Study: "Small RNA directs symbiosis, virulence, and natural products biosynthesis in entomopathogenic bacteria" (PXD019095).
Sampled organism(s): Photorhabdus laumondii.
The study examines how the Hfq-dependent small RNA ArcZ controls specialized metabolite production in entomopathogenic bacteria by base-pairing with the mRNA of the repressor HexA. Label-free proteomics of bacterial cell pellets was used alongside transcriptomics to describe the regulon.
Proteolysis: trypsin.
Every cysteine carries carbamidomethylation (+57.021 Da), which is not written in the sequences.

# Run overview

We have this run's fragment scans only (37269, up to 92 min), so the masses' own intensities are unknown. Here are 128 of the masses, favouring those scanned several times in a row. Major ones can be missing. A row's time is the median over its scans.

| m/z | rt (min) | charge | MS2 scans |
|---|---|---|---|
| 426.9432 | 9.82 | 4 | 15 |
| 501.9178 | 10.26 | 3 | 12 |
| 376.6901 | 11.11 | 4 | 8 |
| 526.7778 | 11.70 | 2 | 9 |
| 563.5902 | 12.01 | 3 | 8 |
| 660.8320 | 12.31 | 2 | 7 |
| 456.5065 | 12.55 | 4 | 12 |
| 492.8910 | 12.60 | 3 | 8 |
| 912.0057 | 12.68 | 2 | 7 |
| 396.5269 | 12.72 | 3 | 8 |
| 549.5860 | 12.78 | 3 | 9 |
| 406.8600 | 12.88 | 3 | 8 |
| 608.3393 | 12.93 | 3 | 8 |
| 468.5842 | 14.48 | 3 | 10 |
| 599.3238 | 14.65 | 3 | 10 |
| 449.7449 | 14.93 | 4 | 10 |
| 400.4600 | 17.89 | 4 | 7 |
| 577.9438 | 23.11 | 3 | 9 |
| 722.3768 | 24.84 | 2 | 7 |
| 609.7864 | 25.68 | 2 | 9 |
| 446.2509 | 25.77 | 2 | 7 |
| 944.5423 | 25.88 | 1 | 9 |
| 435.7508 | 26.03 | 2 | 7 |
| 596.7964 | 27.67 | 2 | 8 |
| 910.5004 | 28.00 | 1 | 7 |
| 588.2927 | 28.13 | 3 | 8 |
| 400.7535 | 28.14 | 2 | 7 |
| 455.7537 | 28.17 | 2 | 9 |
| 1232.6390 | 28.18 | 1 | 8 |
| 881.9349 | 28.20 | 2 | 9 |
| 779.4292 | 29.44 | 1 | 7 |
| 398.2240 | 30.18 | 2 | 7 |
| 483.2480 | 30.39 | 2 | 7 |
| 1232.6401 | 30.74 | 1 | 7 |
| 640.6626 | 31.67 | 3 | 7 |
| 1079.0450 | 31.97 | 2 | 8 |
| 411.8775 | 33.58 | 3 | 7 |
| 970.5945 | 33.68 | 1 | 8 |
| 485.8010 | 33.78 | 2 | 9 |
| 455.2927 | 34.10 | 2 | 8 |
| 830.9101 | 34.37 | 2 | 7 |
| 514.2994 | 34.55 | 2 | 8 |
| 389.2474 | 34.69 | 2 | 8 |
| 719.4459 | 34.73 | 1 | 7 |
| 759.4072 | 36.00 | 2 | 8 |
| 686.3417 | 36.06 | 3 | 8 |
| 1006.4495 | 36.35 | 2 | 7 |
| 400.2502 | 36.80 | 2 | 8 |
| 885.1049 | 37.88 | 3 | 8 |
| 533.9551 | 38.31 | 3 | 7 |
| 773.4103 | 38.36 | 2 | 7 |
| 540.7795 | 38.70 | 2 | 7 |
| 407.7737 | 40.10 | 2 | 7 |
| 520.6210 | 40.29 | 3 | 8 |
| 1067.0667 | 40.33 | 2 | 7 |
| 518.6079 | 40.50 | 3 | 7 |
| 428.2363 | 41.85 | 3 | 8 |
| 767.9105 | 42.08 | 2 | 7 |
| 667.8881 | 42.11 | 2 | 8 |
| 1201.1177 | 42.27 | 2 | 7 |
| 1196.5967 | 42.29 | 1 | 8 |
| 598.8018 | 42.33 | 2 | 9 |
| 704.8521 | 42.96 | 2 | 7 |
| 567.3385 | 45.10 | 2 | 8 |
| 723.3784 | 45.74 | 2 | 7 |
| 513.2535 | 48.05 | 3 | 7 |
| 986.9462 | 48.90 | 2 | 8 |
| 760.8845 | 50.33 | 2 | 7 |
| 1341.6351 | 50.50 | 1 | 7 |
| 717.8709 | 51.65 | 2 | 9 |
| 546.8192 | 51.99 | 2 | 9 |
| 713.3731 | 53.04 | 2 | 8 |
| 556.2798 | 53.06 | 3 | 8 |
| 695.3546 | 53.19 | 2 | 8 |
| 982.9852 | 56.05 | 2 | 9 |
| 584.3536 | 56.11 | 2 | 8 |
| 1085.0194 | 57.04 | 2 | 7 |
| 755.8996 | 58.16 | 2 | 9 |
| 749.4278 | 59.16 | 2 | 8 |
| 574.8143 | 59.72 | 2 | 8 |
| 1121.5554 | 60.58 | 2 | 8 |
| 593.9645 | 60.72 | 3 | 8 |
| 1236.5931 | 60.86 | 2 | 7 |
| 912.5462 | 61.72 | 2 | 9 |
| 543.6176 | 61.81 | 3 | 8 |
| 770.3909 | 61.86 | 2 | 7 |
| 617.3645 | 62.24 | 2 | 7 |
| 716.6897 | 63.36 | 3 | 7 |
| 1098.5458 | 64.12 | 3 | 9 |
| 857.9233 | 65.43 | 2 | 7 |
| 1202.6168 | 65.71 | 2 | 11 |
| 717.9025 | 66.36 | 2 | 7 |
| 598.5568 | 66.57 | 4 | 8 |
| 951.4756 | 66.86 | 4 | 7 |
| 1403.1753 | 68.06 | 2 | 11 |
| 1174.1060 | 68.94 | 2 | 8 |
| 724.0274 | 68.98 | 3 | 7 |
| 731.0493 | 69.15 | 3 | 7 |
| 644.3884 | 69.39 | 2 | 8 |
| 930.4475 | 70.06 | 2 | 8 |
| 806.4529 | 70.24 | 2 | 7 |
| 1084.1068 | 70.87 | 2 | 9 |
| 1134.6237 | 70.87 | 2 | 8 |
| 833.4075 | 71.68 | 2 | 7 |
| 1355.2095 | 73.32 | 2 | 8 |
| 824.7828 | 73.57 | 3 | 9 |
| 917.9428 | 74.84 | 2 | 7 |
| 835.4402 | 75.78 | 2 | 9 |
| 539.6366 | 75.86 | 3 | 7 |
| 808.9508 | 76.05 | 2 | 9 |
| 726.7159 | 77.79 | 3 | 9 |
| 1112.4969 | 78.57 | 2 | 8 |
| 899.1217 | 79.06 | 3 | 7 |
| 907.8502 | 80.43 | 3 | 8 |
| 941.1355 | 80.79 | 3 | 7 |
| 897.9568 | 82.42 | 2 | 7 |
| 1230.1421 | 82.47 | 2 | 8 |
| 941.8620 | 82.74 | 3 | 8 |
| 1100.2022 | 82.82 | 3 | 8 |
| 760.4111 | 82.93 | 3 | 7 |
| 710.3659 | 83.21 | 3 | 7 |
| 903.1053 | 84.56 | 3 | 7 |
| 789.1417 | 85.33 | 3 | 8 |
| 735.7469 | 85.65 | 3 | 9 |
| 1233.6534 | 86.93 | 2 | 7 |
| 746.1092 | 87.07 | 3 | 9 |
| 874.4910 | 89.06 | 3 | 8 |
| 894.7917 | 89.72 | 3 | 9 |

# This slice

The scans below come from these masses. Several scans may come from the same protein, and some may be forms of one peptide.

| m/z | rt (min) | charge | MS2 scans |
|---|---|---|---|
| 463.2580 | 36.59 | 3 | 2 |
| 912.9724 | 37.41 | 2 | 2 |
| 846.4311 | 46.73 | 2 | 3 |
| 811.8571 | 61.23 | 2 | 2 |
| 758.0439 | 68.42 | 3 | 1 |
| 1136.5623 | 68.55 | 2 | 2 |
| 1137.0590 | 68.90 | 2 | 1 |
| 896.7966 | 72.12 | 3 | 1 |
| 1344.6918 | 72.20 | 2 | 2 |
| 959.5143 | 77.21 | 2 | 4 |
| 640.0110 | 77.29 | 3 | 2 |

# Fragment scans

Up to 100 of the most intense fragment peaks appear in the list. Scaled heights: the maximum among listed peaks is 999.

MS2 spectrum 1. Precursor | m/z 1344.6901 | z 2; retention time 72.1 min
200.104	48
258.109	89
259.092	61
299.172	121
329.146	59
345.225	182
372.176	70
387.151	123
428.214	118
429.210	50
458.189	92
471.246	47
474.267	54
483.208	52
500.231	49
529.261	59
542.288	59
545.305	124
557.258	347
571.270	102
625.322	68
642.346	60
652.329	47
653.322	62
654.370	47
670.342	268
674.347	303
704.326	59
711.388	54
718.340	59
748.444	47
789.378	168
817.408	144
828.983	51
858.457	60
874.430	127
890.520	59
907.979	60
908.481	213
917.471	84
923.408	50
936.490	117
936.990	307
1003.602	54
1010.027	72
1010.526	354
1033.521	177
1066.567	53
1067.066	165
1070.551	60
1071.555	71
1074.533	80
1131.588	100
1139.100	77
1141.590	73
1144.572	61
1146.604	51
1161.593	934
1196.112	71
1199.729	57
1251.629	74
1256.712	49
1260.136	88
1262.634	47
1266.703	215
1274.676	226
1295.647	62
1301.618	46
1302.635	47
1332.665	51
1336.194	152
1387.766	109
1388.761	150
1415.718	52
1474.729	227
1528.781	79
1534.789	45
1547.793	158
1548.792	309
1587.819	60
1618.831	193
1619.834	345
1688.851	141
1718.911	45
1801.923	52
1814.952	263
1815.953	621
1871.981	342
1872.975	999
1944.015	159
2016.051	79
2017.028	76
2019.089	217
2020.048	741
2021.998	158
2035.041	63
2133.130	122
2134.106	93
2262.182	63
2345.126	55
Matched peaks: internal AEG at 258.109; b3 at 299.172; internal AQE at 329.146; y3 at 345.225; internal EEI at 372.176; internal QEE at 387.151; b4 at 428.214; b4+i at 429.210; internal AQEE at 458.189; y4 at 474.267; internal QEEI at 500.231; a5 at 529.261; y5 at 545.305; b5 at 557.258; a6 at 642.346; b6-18 at 652.329; b6-17 at 653.322; internal PVACLL at 654.370; b6 at 670.342; y6 at 674.347; y7 at 789.378; b7 at 817.408; b8 at 874.430; y16(2+) at 907.979; y8 at 917.471; y17(2+) at 936.490; y18(2+) at 1010.027; y19(2+) at 1066.567; b10 at 1070.551; b10+i at 1071.555; b11 at 1141.590; y10-17 at 1144.572; y10 at 1161.593; y11 at 1274.676; b12 at 1301.618; b12+i at 1302.635; y12 at 1387.766; y12+i at 1388.761; y13 at 1547.793; y14 at 1618.831; y14+i at 1619.834; y16 at 1814.952; y17 at 1871.981
Match: VAQEEIFGPVACLLPFKDEAEGLR
Match confidence: 99%
From: 5-carboxymethyl-2-hydroxymuconate semialdehyde dehydrogenase (hpaE, A0A6L9JJ76)

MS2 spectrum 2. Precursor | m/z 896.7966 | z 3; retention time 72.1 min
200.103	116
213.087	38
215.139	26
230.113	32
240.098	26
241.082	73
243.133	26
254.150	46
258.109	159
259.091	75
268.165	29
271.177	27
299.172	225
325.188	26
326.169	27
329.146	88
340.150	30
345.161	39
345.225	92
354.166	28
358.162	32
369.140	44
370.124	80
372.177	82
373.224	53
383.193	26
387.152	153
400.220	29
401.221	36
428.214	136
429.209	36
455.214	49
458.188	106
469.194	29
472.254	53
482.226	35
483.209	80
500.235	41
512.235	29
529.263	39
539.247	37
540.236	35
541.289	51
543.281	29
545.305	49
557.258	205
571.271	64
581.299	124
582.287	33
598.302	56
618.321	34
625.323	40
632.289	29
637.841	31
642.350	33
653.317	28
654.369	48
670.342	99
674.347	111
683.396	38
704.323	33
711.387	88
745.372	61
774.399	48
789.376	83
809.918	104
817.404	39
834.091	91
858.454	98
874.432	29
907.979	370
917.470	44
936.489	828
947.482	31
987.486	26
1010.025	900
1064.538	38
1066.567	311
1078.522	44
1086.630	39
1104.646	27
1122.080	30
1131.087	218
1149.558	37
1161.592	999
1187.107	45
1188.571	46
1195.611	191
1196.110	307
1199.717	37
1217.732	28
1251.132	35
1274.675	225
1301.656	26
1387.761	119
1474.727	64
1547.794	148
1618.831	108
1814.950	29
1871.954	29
Same neutral mass as scan 1, at another charge and at about the same time. The peaks in common include scan 1's y12, y13, y14, y16, y16(2+), y17(2+), y18(2+) and y19(2+).
Matched peaks: internal AQ at 200.103; internal EI-28 at 215.139; internal QE-28 at 230.113; internal QE-18 at 240.098; internal EE-18 at 241.082; internal EI at 243.133; internal GPV at 254.150; internal QE at 258.109; internal EE at 259.091; internal PVA at 268.165; a3 at 271.177; b3 at 299.172; internal GPVA at 325.188; internal AQE at 329.146; internal ACL at 345.161; y3 at 345.225; internal EEI-18 at 354.166; internal QEE-18 at 369.140; internal EEI at 372.177; internal PFK at 373.224; internal QEE at 387.152; a4 at 400.220; internal FGPV at 401.221; b4 at 428.214; internal AQEE at 458.188; internal QEEI at 500.235; a5 at 529.263; b5-18 at 539.247; b5-17 at 540.236; internal PVACL at 541.289; y5 at 545.305; b5 at 557.258; y10(2+) at 581.299; y11(2+) at 637.841; a6 at 642.350; b6-17 at 653.317; internal PVACLL at 654.369; b6 at 670.342; y6 at 674.347; y13(2+) at 774.399; y7 at 789.376; y14(2+) at 809.918; b7 at 817.404; b8 at 874.432; y16(2+) at 907.979; y8 at 917.470; y17(2+) at 936.489; y18(2+) at 1010.025; y9 at 1064.538; y19(2+) at 1066.567; y20-18(2+) at 1122.080; y20(2+) at 1131.087; y10 at 1161.592; y21(2+) at 1195.611; y21(2+)+i at 1196.110; y22-17(2+) at 1251.132; y11 at 1274.675; y12 at 1387.761; y13 at 1547.794; y14 at 1618.831; y16 at 1814.950
Match: VAQEEIFGPVACLLPFKDEAEGLR
Match confidence: 99%
From: 5-carboxymethyl-2-hydroxymuconate semialdehyde dehydrogenase (hpaE, A0A6L9JJ76)

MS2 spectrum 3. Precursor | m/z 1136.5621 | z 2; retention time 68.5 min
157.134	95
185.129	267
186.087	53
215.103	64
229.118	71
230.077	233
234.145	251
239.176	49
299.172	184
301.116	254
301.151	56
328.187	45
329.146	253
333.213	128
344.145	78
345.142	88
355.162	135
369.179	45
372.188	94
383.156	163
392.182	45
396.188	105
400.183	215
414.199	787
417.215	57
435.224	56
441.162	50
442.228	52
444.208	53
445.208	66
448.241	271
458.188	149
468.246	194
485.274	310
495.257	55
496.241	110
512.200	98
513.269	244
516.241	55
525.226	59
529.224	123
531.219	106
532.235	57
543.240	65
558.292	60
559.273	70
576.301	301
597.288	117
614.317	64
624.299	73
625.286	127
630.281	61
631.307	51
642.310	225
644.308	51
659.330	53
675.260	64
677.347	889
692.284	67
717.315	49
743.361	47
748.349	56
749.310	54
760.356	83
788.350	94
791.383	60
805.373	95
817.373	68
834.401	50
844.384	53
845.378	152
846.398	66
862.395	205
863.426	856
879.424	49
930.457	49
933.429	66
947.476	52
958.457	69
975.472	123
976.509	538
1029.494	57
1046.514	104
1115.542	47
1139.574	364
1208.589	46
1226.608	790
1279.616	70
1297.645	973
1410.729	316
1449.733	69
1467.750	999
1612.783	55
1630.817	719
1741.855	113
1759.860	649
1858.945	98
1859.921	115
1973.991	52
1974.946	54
Matched peaks: a2 at 157.134; b2 at 185.129; internal AN at 186.087; internal DV at 215.103; internal VE at 229.118; internal ND at 230.077; y2 at 234.145; b3 at 299.172; internal AND at 301.116; internal NDV at 329.146; y3 at 333.213; internal DVE at 344.145; internal TQD at 345.142; internal VEY at 392.182; b4-18 at 396.188; internal ANDV at 400.183; b4 at 414.199; internal LASY at 435.224; internal TQDV at 444.208; y4 at 448.241; internal NDVE at 458.188; a5 at 485.274; b5-18 at 495.257; b5-17 at 496.241; b5 at 513.269; internal WTQD at 531.219; y5-18 at 558.292; y5-17 at 559.273; y5 at 576.301; a6 at 614.317; b6-18 at 624.299; b6-17 at 625.286; b6 at 642.310; y6-18 at 659.330; y6 at 677.347; b7-17 at 788.350; b7 at 805.373; a8 at 834.401; b8-18 at 844.384; y7-17 at 846.398; b8 at 862.395; y7 at 863.426; a9 at 947.476; b9-17 at 958.457; b9 at 975.472; y8 at 976.509; b10-17 at 1029.494; b10 at 1046.514; b11-18 at 1115.542; y9 at 1139.574; y10-18 at 1208.589; y10 at 1226.608; y11 at 1297.645; y12 at 1410.729; y13-18 at 1449.733; y13 at 1467.750; y14 at 1630.817; y15-18 at 1741.855; y15 at 1759.860
Match: LANDVEYGLASYLWTQDVSK
Match confidence: 99%
From: 5-carboxymethyl-2-hydroxymuconate semialdehyde dehydrogenase (hpaE, A0A6L9JJ76)

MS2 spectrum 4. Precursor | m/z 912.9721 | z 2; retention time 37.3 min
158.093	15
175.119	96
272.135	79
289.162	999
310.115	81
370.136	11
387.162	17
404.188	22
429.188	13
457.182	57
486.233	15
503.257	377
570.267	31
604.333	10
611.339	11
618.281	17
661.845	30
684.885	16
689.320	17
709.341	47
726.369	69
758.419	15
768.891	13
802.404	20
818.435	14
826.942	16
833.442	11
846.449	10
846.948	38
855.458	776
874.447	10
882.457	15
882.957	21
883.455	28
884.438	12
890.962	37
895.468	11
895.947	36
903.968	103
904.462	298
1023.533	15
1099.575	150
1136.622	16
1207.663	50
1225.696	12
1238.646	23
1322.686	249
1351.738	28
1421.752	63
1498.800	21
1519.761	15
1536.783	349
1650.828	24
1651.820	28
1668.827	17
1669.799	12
Matched peaks: y1-17 at 158.093; y1 at 175.119; y2-17 at 272.135; y2 at 289.162; b3 at 310.115; y3-17 at 387.162; y3 at 404.188; a4 at 429.188; b4 at 457.182; y4-17 at 486.233; y4 at 503.257; b5 at 570.267; b11(2+) at 604.333; y5 at 618.281; b12(2+) at 661.845; y12(2+) at 684.885; y6 at 689.320; b6-17 at 709.341; b6 at 726.369; y13(2+) at 758.419; b14(2+) at 768.891; y7 at 802.404; y14-17(2+) at 818.435; y14(2+) at 826.942; y15-18(2+) at 846.449; y15-17(2+) at 846.948; y15(2+) at 855.458; prec-18(2+) at 903.968; prec-17(2+) at 904.462; b9 at 1023.533; y10 at 1099.575; b10 at 1136.622; b11 at 1207.663; y11-17 at 1238.646; b12 at 1322.686; y12-17 at 1351.738; b13 at 1421.752; y13-17 at 1498.800; b14-17 at 1519.761; b14 at 1536.783; b15 at 1650.828; b15+i at 1651.820
Match: DGHFLRPTVLADVDNR
Match confidence: 99%
From: 5-carboxymethyl-2-hydroxymuconate semialdehyde dehydrogenase (hpaE, A0A6L9JJ76)

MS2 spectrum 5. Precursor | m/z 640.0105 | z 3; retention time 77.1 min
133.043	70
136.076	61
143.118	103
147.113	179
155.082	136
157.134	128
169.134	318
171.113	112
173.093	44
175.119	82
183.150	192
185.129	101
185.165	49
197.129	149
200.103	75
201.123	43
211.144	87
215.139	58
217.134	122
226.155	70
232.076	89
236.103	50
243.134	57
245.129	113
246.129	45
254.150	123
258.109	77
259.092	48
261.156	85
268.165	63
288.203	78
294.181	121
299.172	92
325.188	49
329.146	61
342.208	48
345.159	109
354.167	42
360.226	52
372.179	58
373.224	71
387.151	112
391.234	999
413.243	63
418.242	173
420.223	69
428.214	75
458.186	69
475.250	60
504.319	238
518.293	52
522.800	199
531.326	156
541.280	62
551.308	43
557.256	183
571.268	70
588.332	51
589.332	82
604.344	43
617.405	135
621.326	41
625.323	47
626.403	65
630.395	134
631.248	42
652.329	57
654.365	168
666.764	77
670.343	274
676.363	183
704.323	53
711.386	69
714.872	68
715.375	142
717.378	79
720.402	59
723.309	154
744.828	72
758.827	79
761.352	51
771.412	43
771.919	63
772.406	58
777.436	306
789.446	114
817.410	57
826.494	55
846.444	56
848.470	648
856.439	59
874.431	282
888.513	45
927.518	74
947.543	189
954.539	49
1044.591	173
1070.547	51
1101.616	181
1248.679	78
Relative to scan 1, the neutral mass is about 770.36 Da lighter. The peaks in common include that scan's b3, b4, b5, b6, b7, b8 and b10. Moved by the same mass: that scan's y8 to 147.113 (y1 here), y10 to 391.234 (y3 here), y11 to 504.319 (y4 here), y12 to 617.405 (y5 here), y13 to 777.436 (y6 here).
Matched peaks: C(cam) immonium at 133.043; a2 at 143.118; y1 at 147.113; internal GP at 155.082; internal PV-28 at 169.134; b2 at 171.113; internal LP-28 at 183.150; internal PV at 197.129; internal AQ at 200.103; internal LP at 211.144; internal EI-28 at 215.139; internal PF-28 at 217.134; internal AC at 232.076; internal EI at 243.134; internal PF at 245.129; internal PF+i at 246.129; internal GPV at 254.150; internal QE at 258.109; internal EE at 259.092; internal IF at 261.156; internal PVA at 268.165; y2 at 294.181; b3 at 299.172; internal GPVA at 325.188; internal AQE at 329.146; internal ACL at 345.159; internal EEI-18 at 354.167; internal EEI at 372.179; y3-18 at 373.224; internal QEE at 387.151; y3 at 391.234; b4 at 428.214; internal AQEE at 458.186; y4 at 504.319; y9(2+) at 522.800; internal PVACL at 541.280; y10(2+) at 551.308; b5 at 557.256; y5 at 617.405; b6-18 at 652.329; internal PVACLL at 654.365; b6 at 670.343; y6 at 777.436; b7 at 817.410; a8 at 846.444; y7 at 848.470; b8 at 874.431; y8 at 947.543; y9 at 1044.591; b10 at 1070.547; y10 at 1101.616; y11 at 1248.679
Match: VAQEEIFGPVACLLPFK
Match confidence: 99%
From: 5-carboxymethyl-2-hydroxymuconate semialdehyde dehydrogenase (hpaE, A0A6L9JJ76)

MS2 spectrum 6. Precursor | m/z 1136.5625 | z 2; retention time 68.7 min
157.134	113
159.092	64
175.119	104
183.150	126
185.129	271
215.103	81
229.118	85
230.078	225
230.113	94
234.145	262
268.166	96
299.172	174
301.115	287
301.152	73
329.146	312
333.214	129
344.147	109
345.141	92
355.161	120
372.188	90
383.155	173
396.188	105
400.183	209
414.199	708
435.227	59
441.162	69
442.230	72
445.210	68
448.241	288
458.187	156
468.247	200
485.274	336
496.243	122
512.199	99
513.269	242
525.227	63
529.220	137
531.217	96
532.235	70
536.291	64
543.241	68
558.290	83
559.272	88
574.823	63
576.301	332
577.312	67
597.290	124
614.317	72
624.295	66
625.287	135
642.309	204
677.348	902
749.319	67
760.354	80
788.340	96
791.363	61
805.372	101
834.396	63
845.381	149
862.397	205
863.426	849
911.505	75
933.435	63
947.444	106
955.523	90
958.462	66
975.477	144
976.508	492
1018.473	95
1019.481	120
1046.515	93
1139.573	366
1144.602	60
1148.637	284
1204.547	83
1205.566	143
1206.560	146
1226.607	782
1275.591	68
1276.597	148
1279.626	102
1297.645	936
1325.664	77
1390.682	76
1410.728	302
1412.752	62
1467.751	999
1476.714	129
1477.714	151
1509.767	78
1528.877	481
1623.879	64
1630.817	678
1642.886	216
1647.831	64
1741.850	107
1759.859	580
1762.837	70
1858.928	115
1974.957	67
The same precursor as scan 3 and at about the same time. Recurring here: scan 3's y8, y9, y10, y11, y12, y13, y14 and y15.
Matched peaks: a2 at 157.134; W immonium at 159.092; b2 at 185.129; internal DV at 215.103; internal VE at 229.118; internal ND at 230.078; internal TQ at 230.113; y2 at 234.145; b3 at 299.172; internal AND at 301.115; internal NDV at 329.146; y3 at 333.214; internal DVE at 344.147; internal TQD at 345.141; b4-18 at 396.188; internal ANDV at 400.183; b4 at 414.199; internal LASY at 435.227; y4 at 448.241; internal NDVE at 458.187; a5 at 485.274; b5-17 at 496.243; b5 at 513.269; internal WTQD at 531.217; y5-18 at 558.290; y5-17 at 559.272; y5 at 576.301; y5+i at 577.312; a6 at 614.317; b6-18 at 624.295; b6-17 at 625.287; b6 at 642.309; y6 at 677.348; b7-17 at 788.340; b7 at 805.372; a8 at 834.396; b8 at 862.397; y7 at 863.426; b9-17 at 958.462; b9 at 975.477; y8 at 976.508; b10 at 1046.515; y9 at 1139.573; y10 at 1226.607; y11 at 1297.645; y12 at 1410.728; y13 at 1467.751; y14 at 1630.817; y15-18 at 1741.850; y15 at 1759.859; y16 at 1858.928
Match: LANDVEYGLASYLWTQDVSK
Match confidence: 99%
From: 5-carboxymethyl-2-hydroxymuconate semialdehyde dehydrogenase (hpaE, A0A6L9JJ76)

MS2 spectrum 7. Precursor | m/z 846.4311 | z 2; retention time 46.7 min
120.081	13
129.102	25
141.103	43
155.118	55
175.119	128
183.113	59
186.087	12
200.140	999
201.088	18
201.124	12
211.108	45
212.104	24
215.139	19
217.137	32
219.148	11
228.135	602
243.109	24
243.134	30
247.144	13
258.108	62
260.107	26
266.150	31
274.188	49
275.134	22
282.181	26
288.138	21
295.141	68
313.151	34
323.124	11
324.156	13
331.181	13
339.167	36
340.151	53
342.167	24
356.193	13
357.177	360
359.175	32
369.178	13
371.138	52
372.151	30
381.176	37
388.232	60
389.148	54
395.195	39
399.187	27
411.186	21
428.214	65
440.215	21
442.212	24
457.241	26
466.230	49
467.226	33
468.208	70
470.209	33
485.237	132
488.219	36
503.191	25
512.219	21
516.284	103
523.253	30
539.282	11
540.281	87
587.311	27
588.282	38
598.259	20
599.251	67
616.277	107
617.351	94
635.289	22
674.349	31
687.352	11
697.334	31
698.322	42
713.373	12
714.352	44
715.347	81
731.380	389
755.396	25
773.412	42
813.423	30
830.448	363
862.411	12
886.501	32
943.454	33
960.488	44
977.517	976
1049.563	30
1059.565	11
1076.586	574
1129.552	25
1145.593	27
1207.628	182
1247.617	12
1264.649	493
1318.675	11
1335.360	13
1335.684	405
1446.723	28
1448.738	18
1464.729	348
Matched peaks: F immonium at 120.081; y1 at 175.119; a2 at 200.140; internal EA at 201.088; b2-17 at 211.108; internal IE-28 at 215.139; internal VF-28 at 219.148; b2 at 228.135; internal QN at 243.109; internal IE at 243.134; internal VF at 247.144; internal EAG at 258.108; internal AGM at 260.107; y2 at 274.188; internal GMV at 288.138; b3-18 at 339.167; b3-17 at 340.151; b3 at 357.177; internal AGMV at 359.175; y3 at 388.232; internal EAGM at 389.148; b4-17 at 411.186; b4 at 428.214; a5 at 457.241; b5-18 at 467.226; b5-17 at 468.208; b5 at 485.237; y4 at 516.284; a6 at 588.282; b6-17 at 599.251; b6 at 616.277; a7 at 687.352; b7-18 at 697.334; b7-17 at 698.322; y6-18 at 713.373; y6-17 at 714.352; b7 at 715.347; y6 at 731.380; y7-17 at 813.423; y7 at 830.448; b8 at 862.411; y8-17 at 960.488; y8 at 977.517; y9-17 at 1059.565; y9 at 1076.586; y10 at 1207.628; y11-17 at 1247.617; y11 at 1264.649; y12 at 1335.684; y13-18 at 1446.723; y13 at 1464.729
Match: NIEAGMVFVNTQNVR
Match confidence: 99%
From: 5-carboxymethyl-2-hydroxymuconate semialdehyde dehydrogenase (hpaE, A0A6L9JJ76)

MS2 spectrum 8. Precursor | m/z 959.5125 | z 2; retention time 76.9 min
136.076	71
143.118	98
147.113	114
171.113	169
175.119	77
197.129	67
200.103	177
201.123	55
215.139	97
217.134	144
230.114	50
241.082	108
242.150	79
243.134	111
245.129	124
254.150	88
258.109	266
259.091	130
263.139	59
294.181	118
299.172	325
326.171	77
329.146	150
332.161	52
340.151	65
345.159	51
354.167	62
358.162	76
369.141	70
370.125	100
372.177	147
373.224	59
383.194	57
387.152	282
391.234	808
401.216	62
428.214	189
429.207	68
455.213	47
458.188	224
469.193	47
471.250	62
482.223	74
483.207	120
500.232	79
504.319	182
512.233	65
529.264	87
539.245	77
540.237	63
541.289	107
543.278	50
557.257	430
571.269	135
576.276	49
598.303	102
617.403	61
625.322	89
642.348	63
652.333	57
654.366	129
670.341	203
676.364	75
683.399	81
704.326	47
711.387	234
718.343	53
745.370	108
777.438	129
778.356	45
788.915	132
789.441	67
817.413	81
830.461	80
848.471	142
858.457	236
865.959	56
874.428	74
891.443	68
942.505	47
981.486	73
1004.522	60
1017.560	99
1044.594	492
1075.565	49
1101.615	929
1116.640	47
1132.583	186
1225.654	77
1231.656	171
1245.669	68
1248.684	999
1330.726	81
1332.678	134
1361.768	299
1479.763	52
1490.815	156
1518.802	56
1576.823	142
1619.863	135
The same neutral mass as scan 5, in a different charge state and at about the same time. Recurring here: that scan's y3, y4, y5, y6, y7, y9, y10 and y11.
Matched peaks: a2 at 143.118; y1 at 147.113; b2 at 171.113; internal PV at 197.129; internal AQ at 200.103; internal EI-28 at 215.139; internal PF-28 at 217.134; internal QE-28 at 230.114; internal EE-18 at 241.082; internal EI at 243.134; internal PF at 245.129; internal GPV at 254.150; internal QE at 258.109; internal EE at 259.091; y2 at 294.181; b3 at 299.172; internal AQE at 329.146; internal ACL at 345.159; internal EEI-18 at 354.167; internal QEE-18 at 369.141; internal EEI at 372.177; y3-18 at 373.224; internal QEE at 387.152; y3 at 391.234; internal FGPV at 401.216; b4 at 428.214; internal AQEE at 458.188; internal QEEI at 500.232; y4 at 504.319; a5 at 529.264; b5-18 at 539.245; internal PVACL at 541.289; b5 at 557.257; y5 at 617.403; a6 at 642.348; b6-18 at 652.333; internal PVACLL at 654.366; b6 at 670.341; y6 at 777.438; b7 at 817.413; y7 at 848.471; b8 at 874.428; y9 at 1044.594; y10 at 1101.615; y11-17 at 1231.656; y11 at 1248.684; y12 at 1361.768; y13 at 1490.815; y14 at 1619.863
Match: VAQEEIFGPVACLLPFK
Match confidence: 99%
From: 5-carboxymethyl-2-hydroxymuconate semialdehyde dehydrogenase (hpaE, A0A6L9JJ76)

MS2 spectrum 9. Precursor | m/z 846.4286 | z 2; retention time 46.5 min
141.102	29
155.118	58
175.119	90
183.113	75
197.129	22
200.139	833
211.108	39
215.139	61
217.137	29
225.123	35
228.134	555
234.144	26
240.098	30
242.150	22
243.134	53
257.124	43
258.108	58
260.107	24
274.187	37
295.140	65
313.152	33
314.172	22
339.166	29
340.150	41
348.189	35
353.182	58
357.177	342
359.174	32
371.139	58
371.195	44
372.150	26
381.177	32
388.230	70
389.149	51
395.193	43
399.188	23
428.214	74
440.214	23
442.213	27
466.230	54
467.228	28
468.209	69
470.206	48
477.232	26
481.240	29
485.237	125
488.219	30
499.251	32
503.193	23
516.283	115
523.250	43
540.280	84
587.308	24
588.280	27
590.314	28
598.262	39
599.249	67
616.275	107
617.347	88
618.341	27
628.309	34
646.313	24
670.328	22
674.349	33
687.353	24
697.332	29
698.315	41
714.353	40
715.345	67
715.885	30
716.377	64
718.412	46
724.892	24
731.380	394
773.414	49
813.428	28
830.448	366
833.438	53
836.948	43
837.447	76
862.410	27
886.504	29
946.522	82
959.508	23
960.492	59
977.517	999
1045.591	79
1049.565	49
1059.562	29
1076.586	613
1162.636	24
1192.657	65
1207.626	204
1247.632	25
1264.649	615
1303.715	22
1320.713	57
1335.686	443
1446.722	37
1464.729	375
The same precursor as scan 7 and at about the same time. Recurring here: scan 7's y6, y7, y8, y9, y10, y11, y12 and y13.
Matched peaks: y1 at 175.119; a2 at 200.139; b2-17 at 211.108; internal IE-28 at 215.139; internal IE-18 at 225.123; b2 at 228.134; internal EAG-18 at 240.098; internal IE at 243.134; internal EAG at 258.108; internal AGM at 260.107; y2 at 274.187; internal IEA at 314.172; b3-18 at 339.166; b3-17 at 340.150; b3 at 357.177; internal AGMV at 359.174; internal IEAG at 371.195; y3 at 388.230; internal EAGM at 389.149; b4 at 428.214; b5-18 at 467.228; b5-17 at 468.209; b5 at 485.237; a6 at 588.280; b6-18 at 598.262; b6-17 at 599.249; b6 at 616.275; a7 at 687.353; b7-18 at 697.332; b7-17 at 698.315; y6-17 at 714.353; b7 at 715.345; y6 at 731.380; y7-17 at 813.428; y7 at 830.448; b8 at 862.410; y8-18 at 959.508; y8-17 at 960.492; y8 at 977.517; y9-17 at 1059.562; y9 at 1076.586; y10 at 1207.626; y11-17 at 1247.632; y11 at 1264.649; y12 at 1335.686; y13-18 at 1446.722; y13 at 1464.729
Match: NIEAGMVFVNTQNVR
Match confidence: 99%
From: 5-carboxymethyl-2-hydroxymuconate semialdehyde dehydrogenase (hpaE, A0A6L9JJ76)

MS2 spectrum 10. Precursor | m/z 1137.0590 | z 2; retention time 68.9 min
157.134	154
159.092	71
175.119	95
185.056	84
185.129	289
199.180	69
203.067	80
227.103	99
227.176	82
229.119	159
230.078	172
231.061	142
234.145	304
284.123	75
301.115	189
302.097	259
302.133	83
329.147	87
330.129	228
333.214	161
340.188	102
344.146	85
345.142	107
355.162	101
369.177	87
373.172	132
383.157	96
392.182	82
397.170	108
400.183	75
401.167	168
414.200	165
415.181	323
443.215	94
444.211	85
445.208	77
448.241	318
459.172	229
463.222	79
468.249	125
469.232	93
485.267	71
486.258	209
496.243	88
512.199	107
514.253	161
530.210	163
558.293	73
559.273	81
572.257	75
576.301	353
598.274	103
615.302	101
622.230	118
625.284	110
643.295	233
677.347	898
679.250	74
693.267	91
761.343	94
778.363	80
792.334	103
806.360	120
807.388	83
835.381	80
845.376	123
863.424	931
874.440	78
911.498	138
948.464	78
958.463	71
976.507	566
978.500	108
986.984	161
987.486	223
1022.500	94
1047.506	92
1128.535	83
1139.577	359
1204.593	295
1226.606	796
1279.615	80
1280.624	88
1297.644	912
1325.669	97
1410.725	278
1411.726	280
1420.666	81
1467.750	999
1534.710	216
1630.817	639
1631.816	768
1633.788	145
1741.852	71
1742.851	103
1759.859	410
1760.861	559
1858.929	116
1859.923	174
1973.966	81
Compared with scan 6, this peptide measures about 0.99 Da heavier. Shared peaks include that scan's y7, y8, y9, y10, y13, y14, y15 and y16. Shifted by that mass: scan 6's b4 to 415.181, b5 to 514.253, b6 to 643.295, b7 to 806.360, b10 to 1047.506.
Matched peaks: a2 at 157.134; W immonium at 159.092; b2 at 185.129; internal N[+0.9840]D-28 at 203.067; internal VE at 229.119; internal N[+0.9840]D at 231.061; y2 at 234.145; internal DVS-18 at 284.123; internal AN[+0.9840]D at 302.097; internal DVS at 302.133; internal N[+0.9840]DV at 330.129; y3 at 333.214; internal DVE at 344.146; internal TQD at 345.142; internal VEY at 392.182; b4-18 at 397.170; internal AN[+0.9840]DV at 401.167; b4 at 415.181; internal TQDV at 444.211; y4 at 448.241; internal N[+0.9840]DVE at 459.172; internal EYGL at 463.222; a5 at 486.258; b5-18 at 496.243; b5 at 514.253; y5-18 at 558.293; y5-17 at 559.273; y5 at 576.301; a6 at 615.302; b6-18 at 625.284; b6 at 643.295; y6 at 677.347; a7 at 778.363; b7 at 806.360; b8-18 at 845.376; y7 at 863.424; b9-18 at 958.463; y8 at 976.507; y17(2+) at 987.486; b10 at 1047.506; prec-17(2+) at 1128.535; y9 at 1139.577; y10 at 1226.606; y11-17 at 1280.624; y13 at 1467.750; y14 at 1630.817; y14+i at 1631.816; y15-18 at 1741.852; y15-17 at 1742.851; y15 at 1759.859; y15+i at 1760.861; y16 at 1858.929; y16+i at 1859.923; y17 at 1973.966
Match: LAN[+0.9840]DVEYGLASYLWTQDVSK
Match confidence: 98%
From: 5-carboxymethyl-2-hydroxymuconate semialdehyde dehydrogenase (hpaE, A0A6L9JJ76)

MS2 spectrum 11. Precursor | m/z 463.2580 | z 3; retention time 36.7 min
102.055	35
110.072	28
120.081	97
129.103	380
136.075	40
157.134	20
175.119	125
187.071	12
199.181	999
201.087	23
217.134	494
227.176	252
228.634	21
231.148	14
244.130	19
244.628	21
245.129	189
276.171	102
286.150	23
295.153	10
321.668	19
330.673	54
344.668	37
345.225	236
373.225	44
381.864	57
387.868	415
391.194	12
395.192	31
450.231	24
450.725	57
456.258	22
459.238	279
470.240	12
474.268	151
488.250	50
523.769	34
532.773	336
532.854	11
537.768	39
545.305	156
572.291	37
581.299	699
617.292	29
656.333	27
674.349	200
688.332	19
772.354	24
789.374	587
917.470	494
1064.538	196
Compared with scan 1, this peptide measures about 1300.61 Da lighter. The peaks in common include scan 1's y3, y4, y5, y6, y7 and y8.
Matched peaks: E immonium at 102.055; F immonium at 120.081; y1 at 175.119; internal EG at 187.071; a2 at 199.181; internal EA at 201.087; internal PF-28 at 217.134; b2 at 227.176; y4-18(2+) at 228.634; internal KD at 244.130; internal PF at 245.129; internal FK at 276.171; y3 at 345.225; internal PFK at 373.225; y10(3+) at 387.868; internal FKD at 391.194; y7(2+) at 395.192; y8-18(2+) at 450.231; y8-17(2+) at 450.725; y4-18 at 456.258; y8(2+) at 459.238; y4 at 474.268; internal PFKD at 488.250; y9-18(2+) at 523.769; y9(2+) at 532.773; y5 at 545.305; y10-18(2+) at 572.291; y10(2+) at 581.299; internal PFKDE at 617.292; y6-18 at 656.333; y6 at 674.349; internal PFKDEA at 688.332; y7-17 at 772.354; y7 at 789.374; y8 at 917.470; y9 at 1064.538
Match: LLPFKDEAEGLR
Match confidence: 99%
From: 5-carboxymethyl-2-hydroxymuconate semialdehyde dehydrogenase (hpaE, A0A6L9JJ76)

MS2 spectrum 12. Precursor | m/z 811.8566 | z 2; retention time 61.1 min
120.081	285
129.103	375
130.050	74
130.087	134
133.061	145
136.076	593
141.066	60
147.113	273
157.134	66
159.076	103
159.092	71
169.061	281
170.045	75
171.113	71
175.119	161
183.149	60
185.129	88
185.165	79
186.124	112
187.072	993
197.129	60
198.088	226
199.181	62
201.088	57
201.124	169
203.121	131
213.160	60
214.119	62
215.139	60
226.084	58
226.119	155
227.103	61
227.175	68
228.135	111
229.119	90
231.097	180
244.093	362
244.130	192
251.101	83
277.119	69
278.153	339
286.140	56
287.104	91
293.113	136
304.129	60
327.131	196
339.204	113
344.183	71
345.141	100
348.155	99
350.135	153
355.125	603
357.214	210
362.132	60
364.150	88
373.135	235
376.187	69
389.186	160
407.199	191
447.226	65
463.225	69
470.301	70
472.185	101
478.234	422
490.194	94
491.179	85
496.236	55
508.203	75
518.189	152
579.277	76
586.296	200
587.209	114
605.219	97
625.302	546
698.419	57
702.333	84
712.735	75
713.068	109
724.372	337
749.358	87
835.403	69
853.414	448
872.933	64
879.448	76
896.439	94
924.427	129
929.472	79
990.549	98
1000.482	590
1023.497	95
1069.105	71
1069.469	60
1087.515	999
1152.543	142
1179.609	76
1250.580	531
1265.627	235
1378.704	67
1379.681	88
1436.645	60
Matched peaks: F immonium at 120.081; y1-18 at 129.103; y1-17 at 130.087; Y immonium at 136.076; y1 at 147.113; a2 at 159.076; b2-18 at 169.061; b2 at 187.072; internal AE at 201.088; internal EV-28 at 201.124; b3-18 at 226.084; internal EV at 229.119; b3 at 244.093; internal YS at 251.101; internal FE at 277.119; y2 at 278.153; internal EY at 293.113; a4 at 345.141; internal FAE at 348.155; internal GEY at 350.135; b4-18 at 355.125; internal SFE at 364.150; b4 at 373.135; internal FEV at 376.187; y3-18 at 389.186; y3 at 407.199; internal EVFA at 447.226; internal SFEV at 463.225; y4 at 478.234; b5-18 at 518.189; b6-18 at 605.219; y5 at 625.302; y6 at 724.372; y7-18 at 835.403; y7 at 853.414; y8 at 1000.482; y9 at 1087.515; y10 at 1250.580; y12 at 1436.645
Match: EGGEYSFEVFAEMK
Match confidence: 99%
From: 5-carboxymethyl-2-hydroxymuconate semialdehyde dehydrogenase (hpaE, A0A6L9JJ76)
Probably co-isolated: DKIIEVLAEDFSDK (2+, m/z 811.42): b2 at 244.130; b3 at 357.214; b4 at 470.301; y4 at 496.236; b6 at 698.419; y8 at 924.427; y9 at 1023.497; y10 at 1152.543; y11 at 1265.627; y12 at 1378.704

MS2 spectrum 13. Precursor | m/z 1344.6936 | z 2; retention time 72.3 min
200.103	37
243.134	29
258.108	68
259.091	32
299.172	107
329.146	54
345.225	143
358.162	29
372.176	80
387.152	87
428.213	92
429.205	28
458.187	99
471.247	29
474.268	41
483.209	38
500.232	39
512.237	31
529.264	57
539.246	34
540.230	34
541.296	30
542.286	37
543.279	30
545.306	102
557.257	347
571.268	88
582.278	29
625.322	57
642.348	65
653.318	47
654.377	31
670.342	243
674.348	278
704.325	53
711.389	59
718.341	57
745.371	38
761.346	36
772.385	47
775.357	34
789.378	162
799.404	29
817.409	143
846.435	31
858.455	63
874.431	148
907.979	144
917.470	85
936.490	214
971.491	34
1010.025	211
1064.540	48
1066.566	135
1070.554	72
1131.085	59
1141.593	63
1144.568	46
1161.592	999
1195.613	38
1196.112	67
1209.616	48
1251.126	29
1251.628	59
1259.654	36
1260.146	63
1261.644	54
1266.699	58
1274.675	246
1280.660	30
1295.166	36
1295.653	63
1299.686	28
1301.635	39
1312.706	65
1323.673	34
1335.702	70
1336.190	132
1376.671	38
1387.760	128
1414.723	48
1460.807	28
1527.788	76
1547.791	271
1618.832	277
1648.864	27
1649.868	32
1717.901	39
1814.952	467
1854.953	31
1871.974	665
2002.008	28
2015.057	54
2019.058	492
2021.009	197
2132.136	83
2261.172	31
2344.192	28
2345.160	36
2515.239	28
The same neutral mass as scan 2, at another charge and at about the same time. The peaks in common include scan 2's y14, y16, y16(2+), y17(2+), y18(2+), y19(2+), y20(2+) and y21(2+).
Matched peaks: internal AQ at 200.103; internal EI at 243.134; internal QE at 258.108; internal EE at 259.091; b3 at 299.172; internal AQE at 329.146; y3 at 345.225; internal EEI at 372.176; internal QEE at 387.152; b4 at 428.213; internal AQEE at 458.187; y4 at 474.268; internal QEEI at 500.232; a5 at 529.264; b5-18 at 539.246; b5-17 at 540.230; y5 at 545.306; b5 at 557.257; a6 at 642.348; b6-17 at 653.318; b6 at 670.342; y6 at 674.348; y7 at 789.378; b7-18 at 799.404; b7 at 817.409; a8 at 846.435; b8 at 874.431; y16(2+) at 907.979; y8 at 917.470; y17(2+) at 936.490; b9 at 971.491; y18(2+) at 1010.025; y9 at 1064.540; y19(2+) at 1066.566; b10 at 1070.554; y20(2+) at 1131.085; b11 at 1141.593; y10-17 at 1144.568; y10 at 1161.592; y21(2+) at 1195.613; y21(2+)+i at 1196.112; y22-17(2+) at 1251.126; y22-17(2+)+i at 1251.628; y11 at 1274.675; y23(2+) at 1295.166; y23(2+)+i at 1295.653; b12 at 1301.635; prec-17(2+) at 1336.190; y12 at 1387.760; b14 at 1527.788; y13 at 1547.791; y14 at 1618.832; y15 at 1717.901; y16 at 1814.952; y17-17 at 1854.953; y17 at 1871.974; y18-17 at 2002.008; y18 at 2019.058; y19 at 2132.136; y20 at 2261.172
Match: VAQEEIFGPVACLLPFKDEAEGLR
Match confidence: 99%
From: 5-carboxymethyl-2-hydroxymuconate semialdehyde dehydrogenase (hpaE, A0A6L9JJ76)

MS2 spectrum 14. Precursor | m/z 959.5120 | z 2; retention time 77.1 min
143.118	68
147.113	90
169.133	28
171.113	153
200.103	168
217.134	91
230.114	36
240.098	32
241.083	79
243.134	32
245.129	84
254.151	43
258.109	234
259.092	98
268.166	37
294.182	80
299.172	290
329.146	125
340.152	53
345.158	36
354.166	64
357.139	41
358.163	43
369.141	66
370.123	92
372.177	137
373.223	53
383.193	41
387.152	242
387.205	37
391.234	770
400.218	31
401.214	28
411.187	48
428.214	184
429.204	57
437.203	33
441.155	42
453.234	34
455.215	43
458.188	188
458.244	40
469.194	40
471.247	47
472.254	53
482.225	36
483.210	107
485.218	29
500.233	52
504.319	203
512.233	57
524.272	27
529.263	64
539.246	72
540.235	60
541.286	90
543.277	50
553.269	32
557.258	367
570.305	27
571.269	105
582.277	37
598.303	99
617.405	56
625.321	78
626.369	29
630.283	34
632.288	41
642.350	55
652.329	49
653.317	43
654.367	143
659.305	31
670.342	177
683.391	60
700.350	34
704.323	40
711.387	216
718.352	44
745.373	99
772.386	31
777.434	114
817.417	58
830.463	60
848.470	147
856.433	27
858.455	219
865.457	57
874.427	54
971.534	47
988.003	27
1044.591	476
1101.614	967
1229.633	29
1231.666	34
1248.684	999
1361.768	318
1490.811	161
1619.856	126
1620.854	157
Same neutral mass as scan 5, in a different charge state and at about the same time. Recurring here: scan 5's y3, y4, y5, y6, y7, y9, y10 and y11.
Matched peaks: a2 at 143.118; y1 at 147.113; b2 at 171.113; internal AQ at 200.103; internal PF-28 at 217.134; internal QE-28 at 230.114; internal QE-18 at 240.098; internal EE-18 at 241.083; internal EI at 243.134; internal PF at 245.129; internal GPV at 254.151; internal QE at 258.109; internal EE at 259.092; internal PVA at 268.166; y2 at 294.182; b3 at 299.172; internal AQE at 329.146; internal ACL at 345.158; internal EEI-18 at 354.166; internal QEE-18 at 369.141; internal EEI at 372.177; y3-18 at 373.223; internal QEE at 387.152; internal CLL at 387.205; y3 at 391.234; a4 at 400.218; internal FGPV at 401.214; b4-17 at 411.187; b4 at 428.214; internal AQEE at 458.188; internal ACLL at 458.244; internal QEEI at 500.233; y4 at 504.319; a5 at 529.263; b5-18 at 539.246; b5-17 at 540.235; internal PVACL at 541.286; b5 at 557.258; y5 at 617.405; a6 at 642.350; b6-18 at 652.329; b6-17 at 653.317; internal PVACLL at 654.367; b6 at 670.342; y6 at 777.434; b7 at 817.417; y7 at 848.470; y15-18(2+) at 865.457; b8 at 874.427; y9 at 1044.591; y10 at 1101.614; y11-17 at 1231.666; y11 at 1248.684; y12 at 1361.768; y13 at 1490.811; y14 at 1619.856; y14+i at 1620.854
Match: VAQEEIFGPVACLLPFK
Match confidence: 99%
From: 5-carboxymethyl-2-hydroxymuconate semialdehyde dehydrogenase (hpaE, A0A6L9JJ76)

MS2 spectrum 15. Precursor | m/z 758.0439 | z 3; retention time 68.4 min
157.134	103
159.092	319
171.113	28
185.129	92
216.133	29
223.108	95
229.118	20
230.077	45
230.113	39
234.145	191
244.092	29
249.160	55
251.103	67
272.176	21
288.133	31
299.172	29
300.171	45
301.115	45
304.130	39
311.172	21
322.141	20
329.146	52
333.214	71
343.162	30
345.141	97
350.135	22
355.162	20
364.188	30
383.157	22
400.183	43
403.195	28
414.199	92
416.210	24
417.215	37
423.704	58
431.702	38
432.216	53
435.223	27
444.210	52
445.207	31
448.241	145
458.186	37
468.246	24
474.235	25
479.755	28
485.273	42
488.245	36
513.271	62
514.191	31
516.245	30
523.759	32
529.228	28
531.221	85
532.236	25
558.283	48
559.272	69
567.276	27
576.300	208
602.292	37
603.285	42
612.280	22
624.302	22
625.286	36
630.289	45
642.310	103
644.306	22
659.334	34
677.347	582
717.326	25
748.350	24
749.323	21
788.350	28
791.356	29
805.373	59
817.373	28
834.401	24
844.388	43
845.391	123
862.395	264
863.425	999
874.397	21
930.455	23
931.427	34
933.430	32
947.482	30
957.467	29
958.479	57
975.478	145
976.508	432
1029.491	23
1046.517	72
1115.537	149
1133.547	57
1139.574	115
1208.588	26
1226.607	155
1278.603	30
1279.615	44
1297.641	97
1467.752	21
The same neutral mass as scan 3, at another charge and at about the same time. The peaks in common include that scan's y5, y6, y7, y8, y9, y10, y11 and y13.
Matched peaks: a2 at 157.134; W immonium at 159.092; internal GL at 171.113; b2 at 185.129; y2-18 at 216.133; internal SY-28 at 223.108; internal VE at 229.118; internal ND at 230.077; internal TQ at 230.113; y2 at 234.145; internal QD at 244.092; internal SY at 251.103; internal LW-28 at 272.176; internal WT at 288.133; b3 at 299.172; internal LW at 300.171; internal AND at 301.115; internal ASY-18 at 304.130; internal ASY at 322.141; internal NDV at 329.146; y3 at 333.214; internal QDV at 343.162; internal TQD at 345.141; internal EYG at 350.135; internal SYL at 364.188; internal ANDV at 400.183; b4 at 414.199; y7-17(2+) at 423.704; y7(2+) at 432.216; internal LASY at 435.223; internal TQDV at 444.210; internal TQDV+i at 445.207; y4 at 448.241; internal NDVE at 458.186; y8-18(2+) at 479.755; a5 at 485.273; b5 at 513.271; internal WTQD at 531.221; y5-17 at 559.272; y5 at 576.300; b6-18 at 624.302; b6-17 at 625.286; b6 at 642.310; y6-18 at 659.334; y6 at 677.347; b7-17 at 788.350; b7 at 805.373; a8 at 834.401; b8-18 at 844.388; b8 at 862.395; y7 at 863.425; a9 at 947.482; b9-18 at 957.467; b9 at 975.478; y8 at 976.508; b10-17 at 1029.491; b10 at 1046.517; b11-18 at 1115.537; b11 at 1133.547; y9 at 1139.574; y10-18 at 1208.588; y10 at 1226.607; b12-18 at 1278.603; b12-18+i at 1279.615; y11 at 1297.641; y13 at 1467.752
Match: LANDVEYGLASYLWTQDVSK
Match confidence: 99%
From: 5-carboxymethyl-2-hydroxymuconate semialdehyde dehydrogenase (hpaE, A0A6L9JJ76)

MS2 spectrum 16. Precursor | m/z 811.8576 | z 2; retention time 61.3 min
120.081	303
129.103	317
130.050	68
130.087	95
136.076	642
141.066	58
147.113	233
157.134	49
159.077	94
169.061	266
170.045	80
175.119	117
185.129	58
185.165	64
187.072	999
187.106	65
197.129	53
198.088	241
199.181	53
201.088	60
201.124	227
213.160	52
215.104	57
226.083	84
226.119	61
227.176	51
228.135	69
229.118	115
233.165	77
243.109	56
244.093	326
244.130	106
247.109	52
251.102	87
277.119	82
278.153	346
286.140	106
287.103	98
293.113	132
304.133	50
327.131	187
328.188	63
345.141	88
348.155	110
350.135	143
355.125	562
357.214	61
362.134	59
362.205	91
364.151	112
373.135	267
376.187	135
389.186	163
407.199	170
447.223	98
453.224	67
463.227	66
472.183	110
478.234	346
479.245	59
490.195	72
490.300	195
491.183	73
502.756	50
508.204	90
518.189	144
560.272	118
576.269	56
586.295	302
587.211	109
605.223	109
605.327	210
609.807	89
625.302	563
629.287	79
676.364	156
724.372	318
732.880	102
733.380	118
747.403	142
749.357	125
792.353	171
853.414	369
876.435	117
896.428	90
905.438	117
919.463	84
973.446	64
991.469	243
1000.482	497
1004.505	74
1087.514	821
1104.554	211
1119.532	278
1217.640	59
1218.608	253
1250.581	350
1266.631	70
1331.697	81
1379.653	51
The same precursor as scan 12 and at about the same time. Shared peaks include scan 12's y3, y4, y5, y6, y7, y8, y9 and y10.
Matched peaks: F immonium at 120.081; y1-18 at 129.103; y1-17 at 130.087; Y immonium at 136.076; y1 at 147.113; a2 at 159.077; b2-18 at 169.061; b2 at 187.072; internal AE at 201.088; internal EV-28 at 201.124; b3-18 at 226.083; internal EV at 229.118; b3 at 244.093; internal YS at 251.102; internal FE at 277.119; y2 at 278.153; internal EY at 293.113; a4 at 345.141; internal FAE at 348.155; internal GEY at 350.135; b4-18 at 355.125; internal SFE at 364.151; b4 at 373.135; internal FEV at 376.187; y3-18 at 389.186; y3 at 407.199; internal EVFA at 447.223; internal SFEV at 463.227; y4 at 478.234; y4+i at 479.245; b5-18 at 518.189; b6-18 at 605.223; y5 at 625.302; y6 at 724.372; y7 at 853.414; y8 at 1000.482; y9 at 1087.514; y10 at 1250.581
Match: EGGEYSFEVFAEMK
Match confidence: 99%
From: 5-carboxymethyl-2-hydroxymuconate semialdehyde dehydrogenase (hpaE, A0A6L9JJ76)

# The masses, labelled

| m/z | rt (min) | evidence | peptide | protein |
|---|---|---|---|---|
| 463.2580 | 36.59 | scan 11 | LLPFKDEAEGLR | hpaE |
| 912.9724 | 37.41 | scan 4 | DGHFLRPTVLADVDNR | hpaE |
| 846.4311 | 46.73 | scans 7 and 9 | NIEAGMVFVNTQNVR | hpaE |
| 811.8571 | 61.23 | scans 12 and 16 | EGGEYSFEVFAEMK | hpaE |
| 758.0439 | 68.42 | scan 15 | LANDVEYGLASYLWTQDVSK | hpaE |
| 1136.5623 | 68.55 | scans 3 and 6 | LANDVEYGLASYLWTQDVSK | hpaE |
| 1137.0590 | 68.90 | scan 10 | LAN[+0.9840]DVEYGLASYLWTQDVSK | hpaE |
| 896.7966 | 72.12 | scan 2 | VAQEEIFGPVACLLPFKDEAEGLR | hpaE |
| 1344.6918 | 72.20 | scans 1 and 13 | VAQEEIFGPVACLLPFKDEAEGLR | hpaE |
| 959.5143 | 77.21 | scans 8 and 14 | VAQEEIFGPVACLLPFK | hpaE |
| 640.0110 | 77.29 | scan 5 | VAQEEIFGPVACLLPFK | hpaE |

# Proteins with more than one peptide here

- Scans 1, 2, 3, 4, 5, 6, 7, 8, 9, 10, 11, 12, 13, 14, 15 and 16: 7 peptides of 5-carboxymethyl-2-hydroxymuconate semialdehyde dehydrogenase (hpaE, A0A6L9JJ76). These scans cover residues 360-375, 378-421, 428-442 and 459-472 of its 488 residues.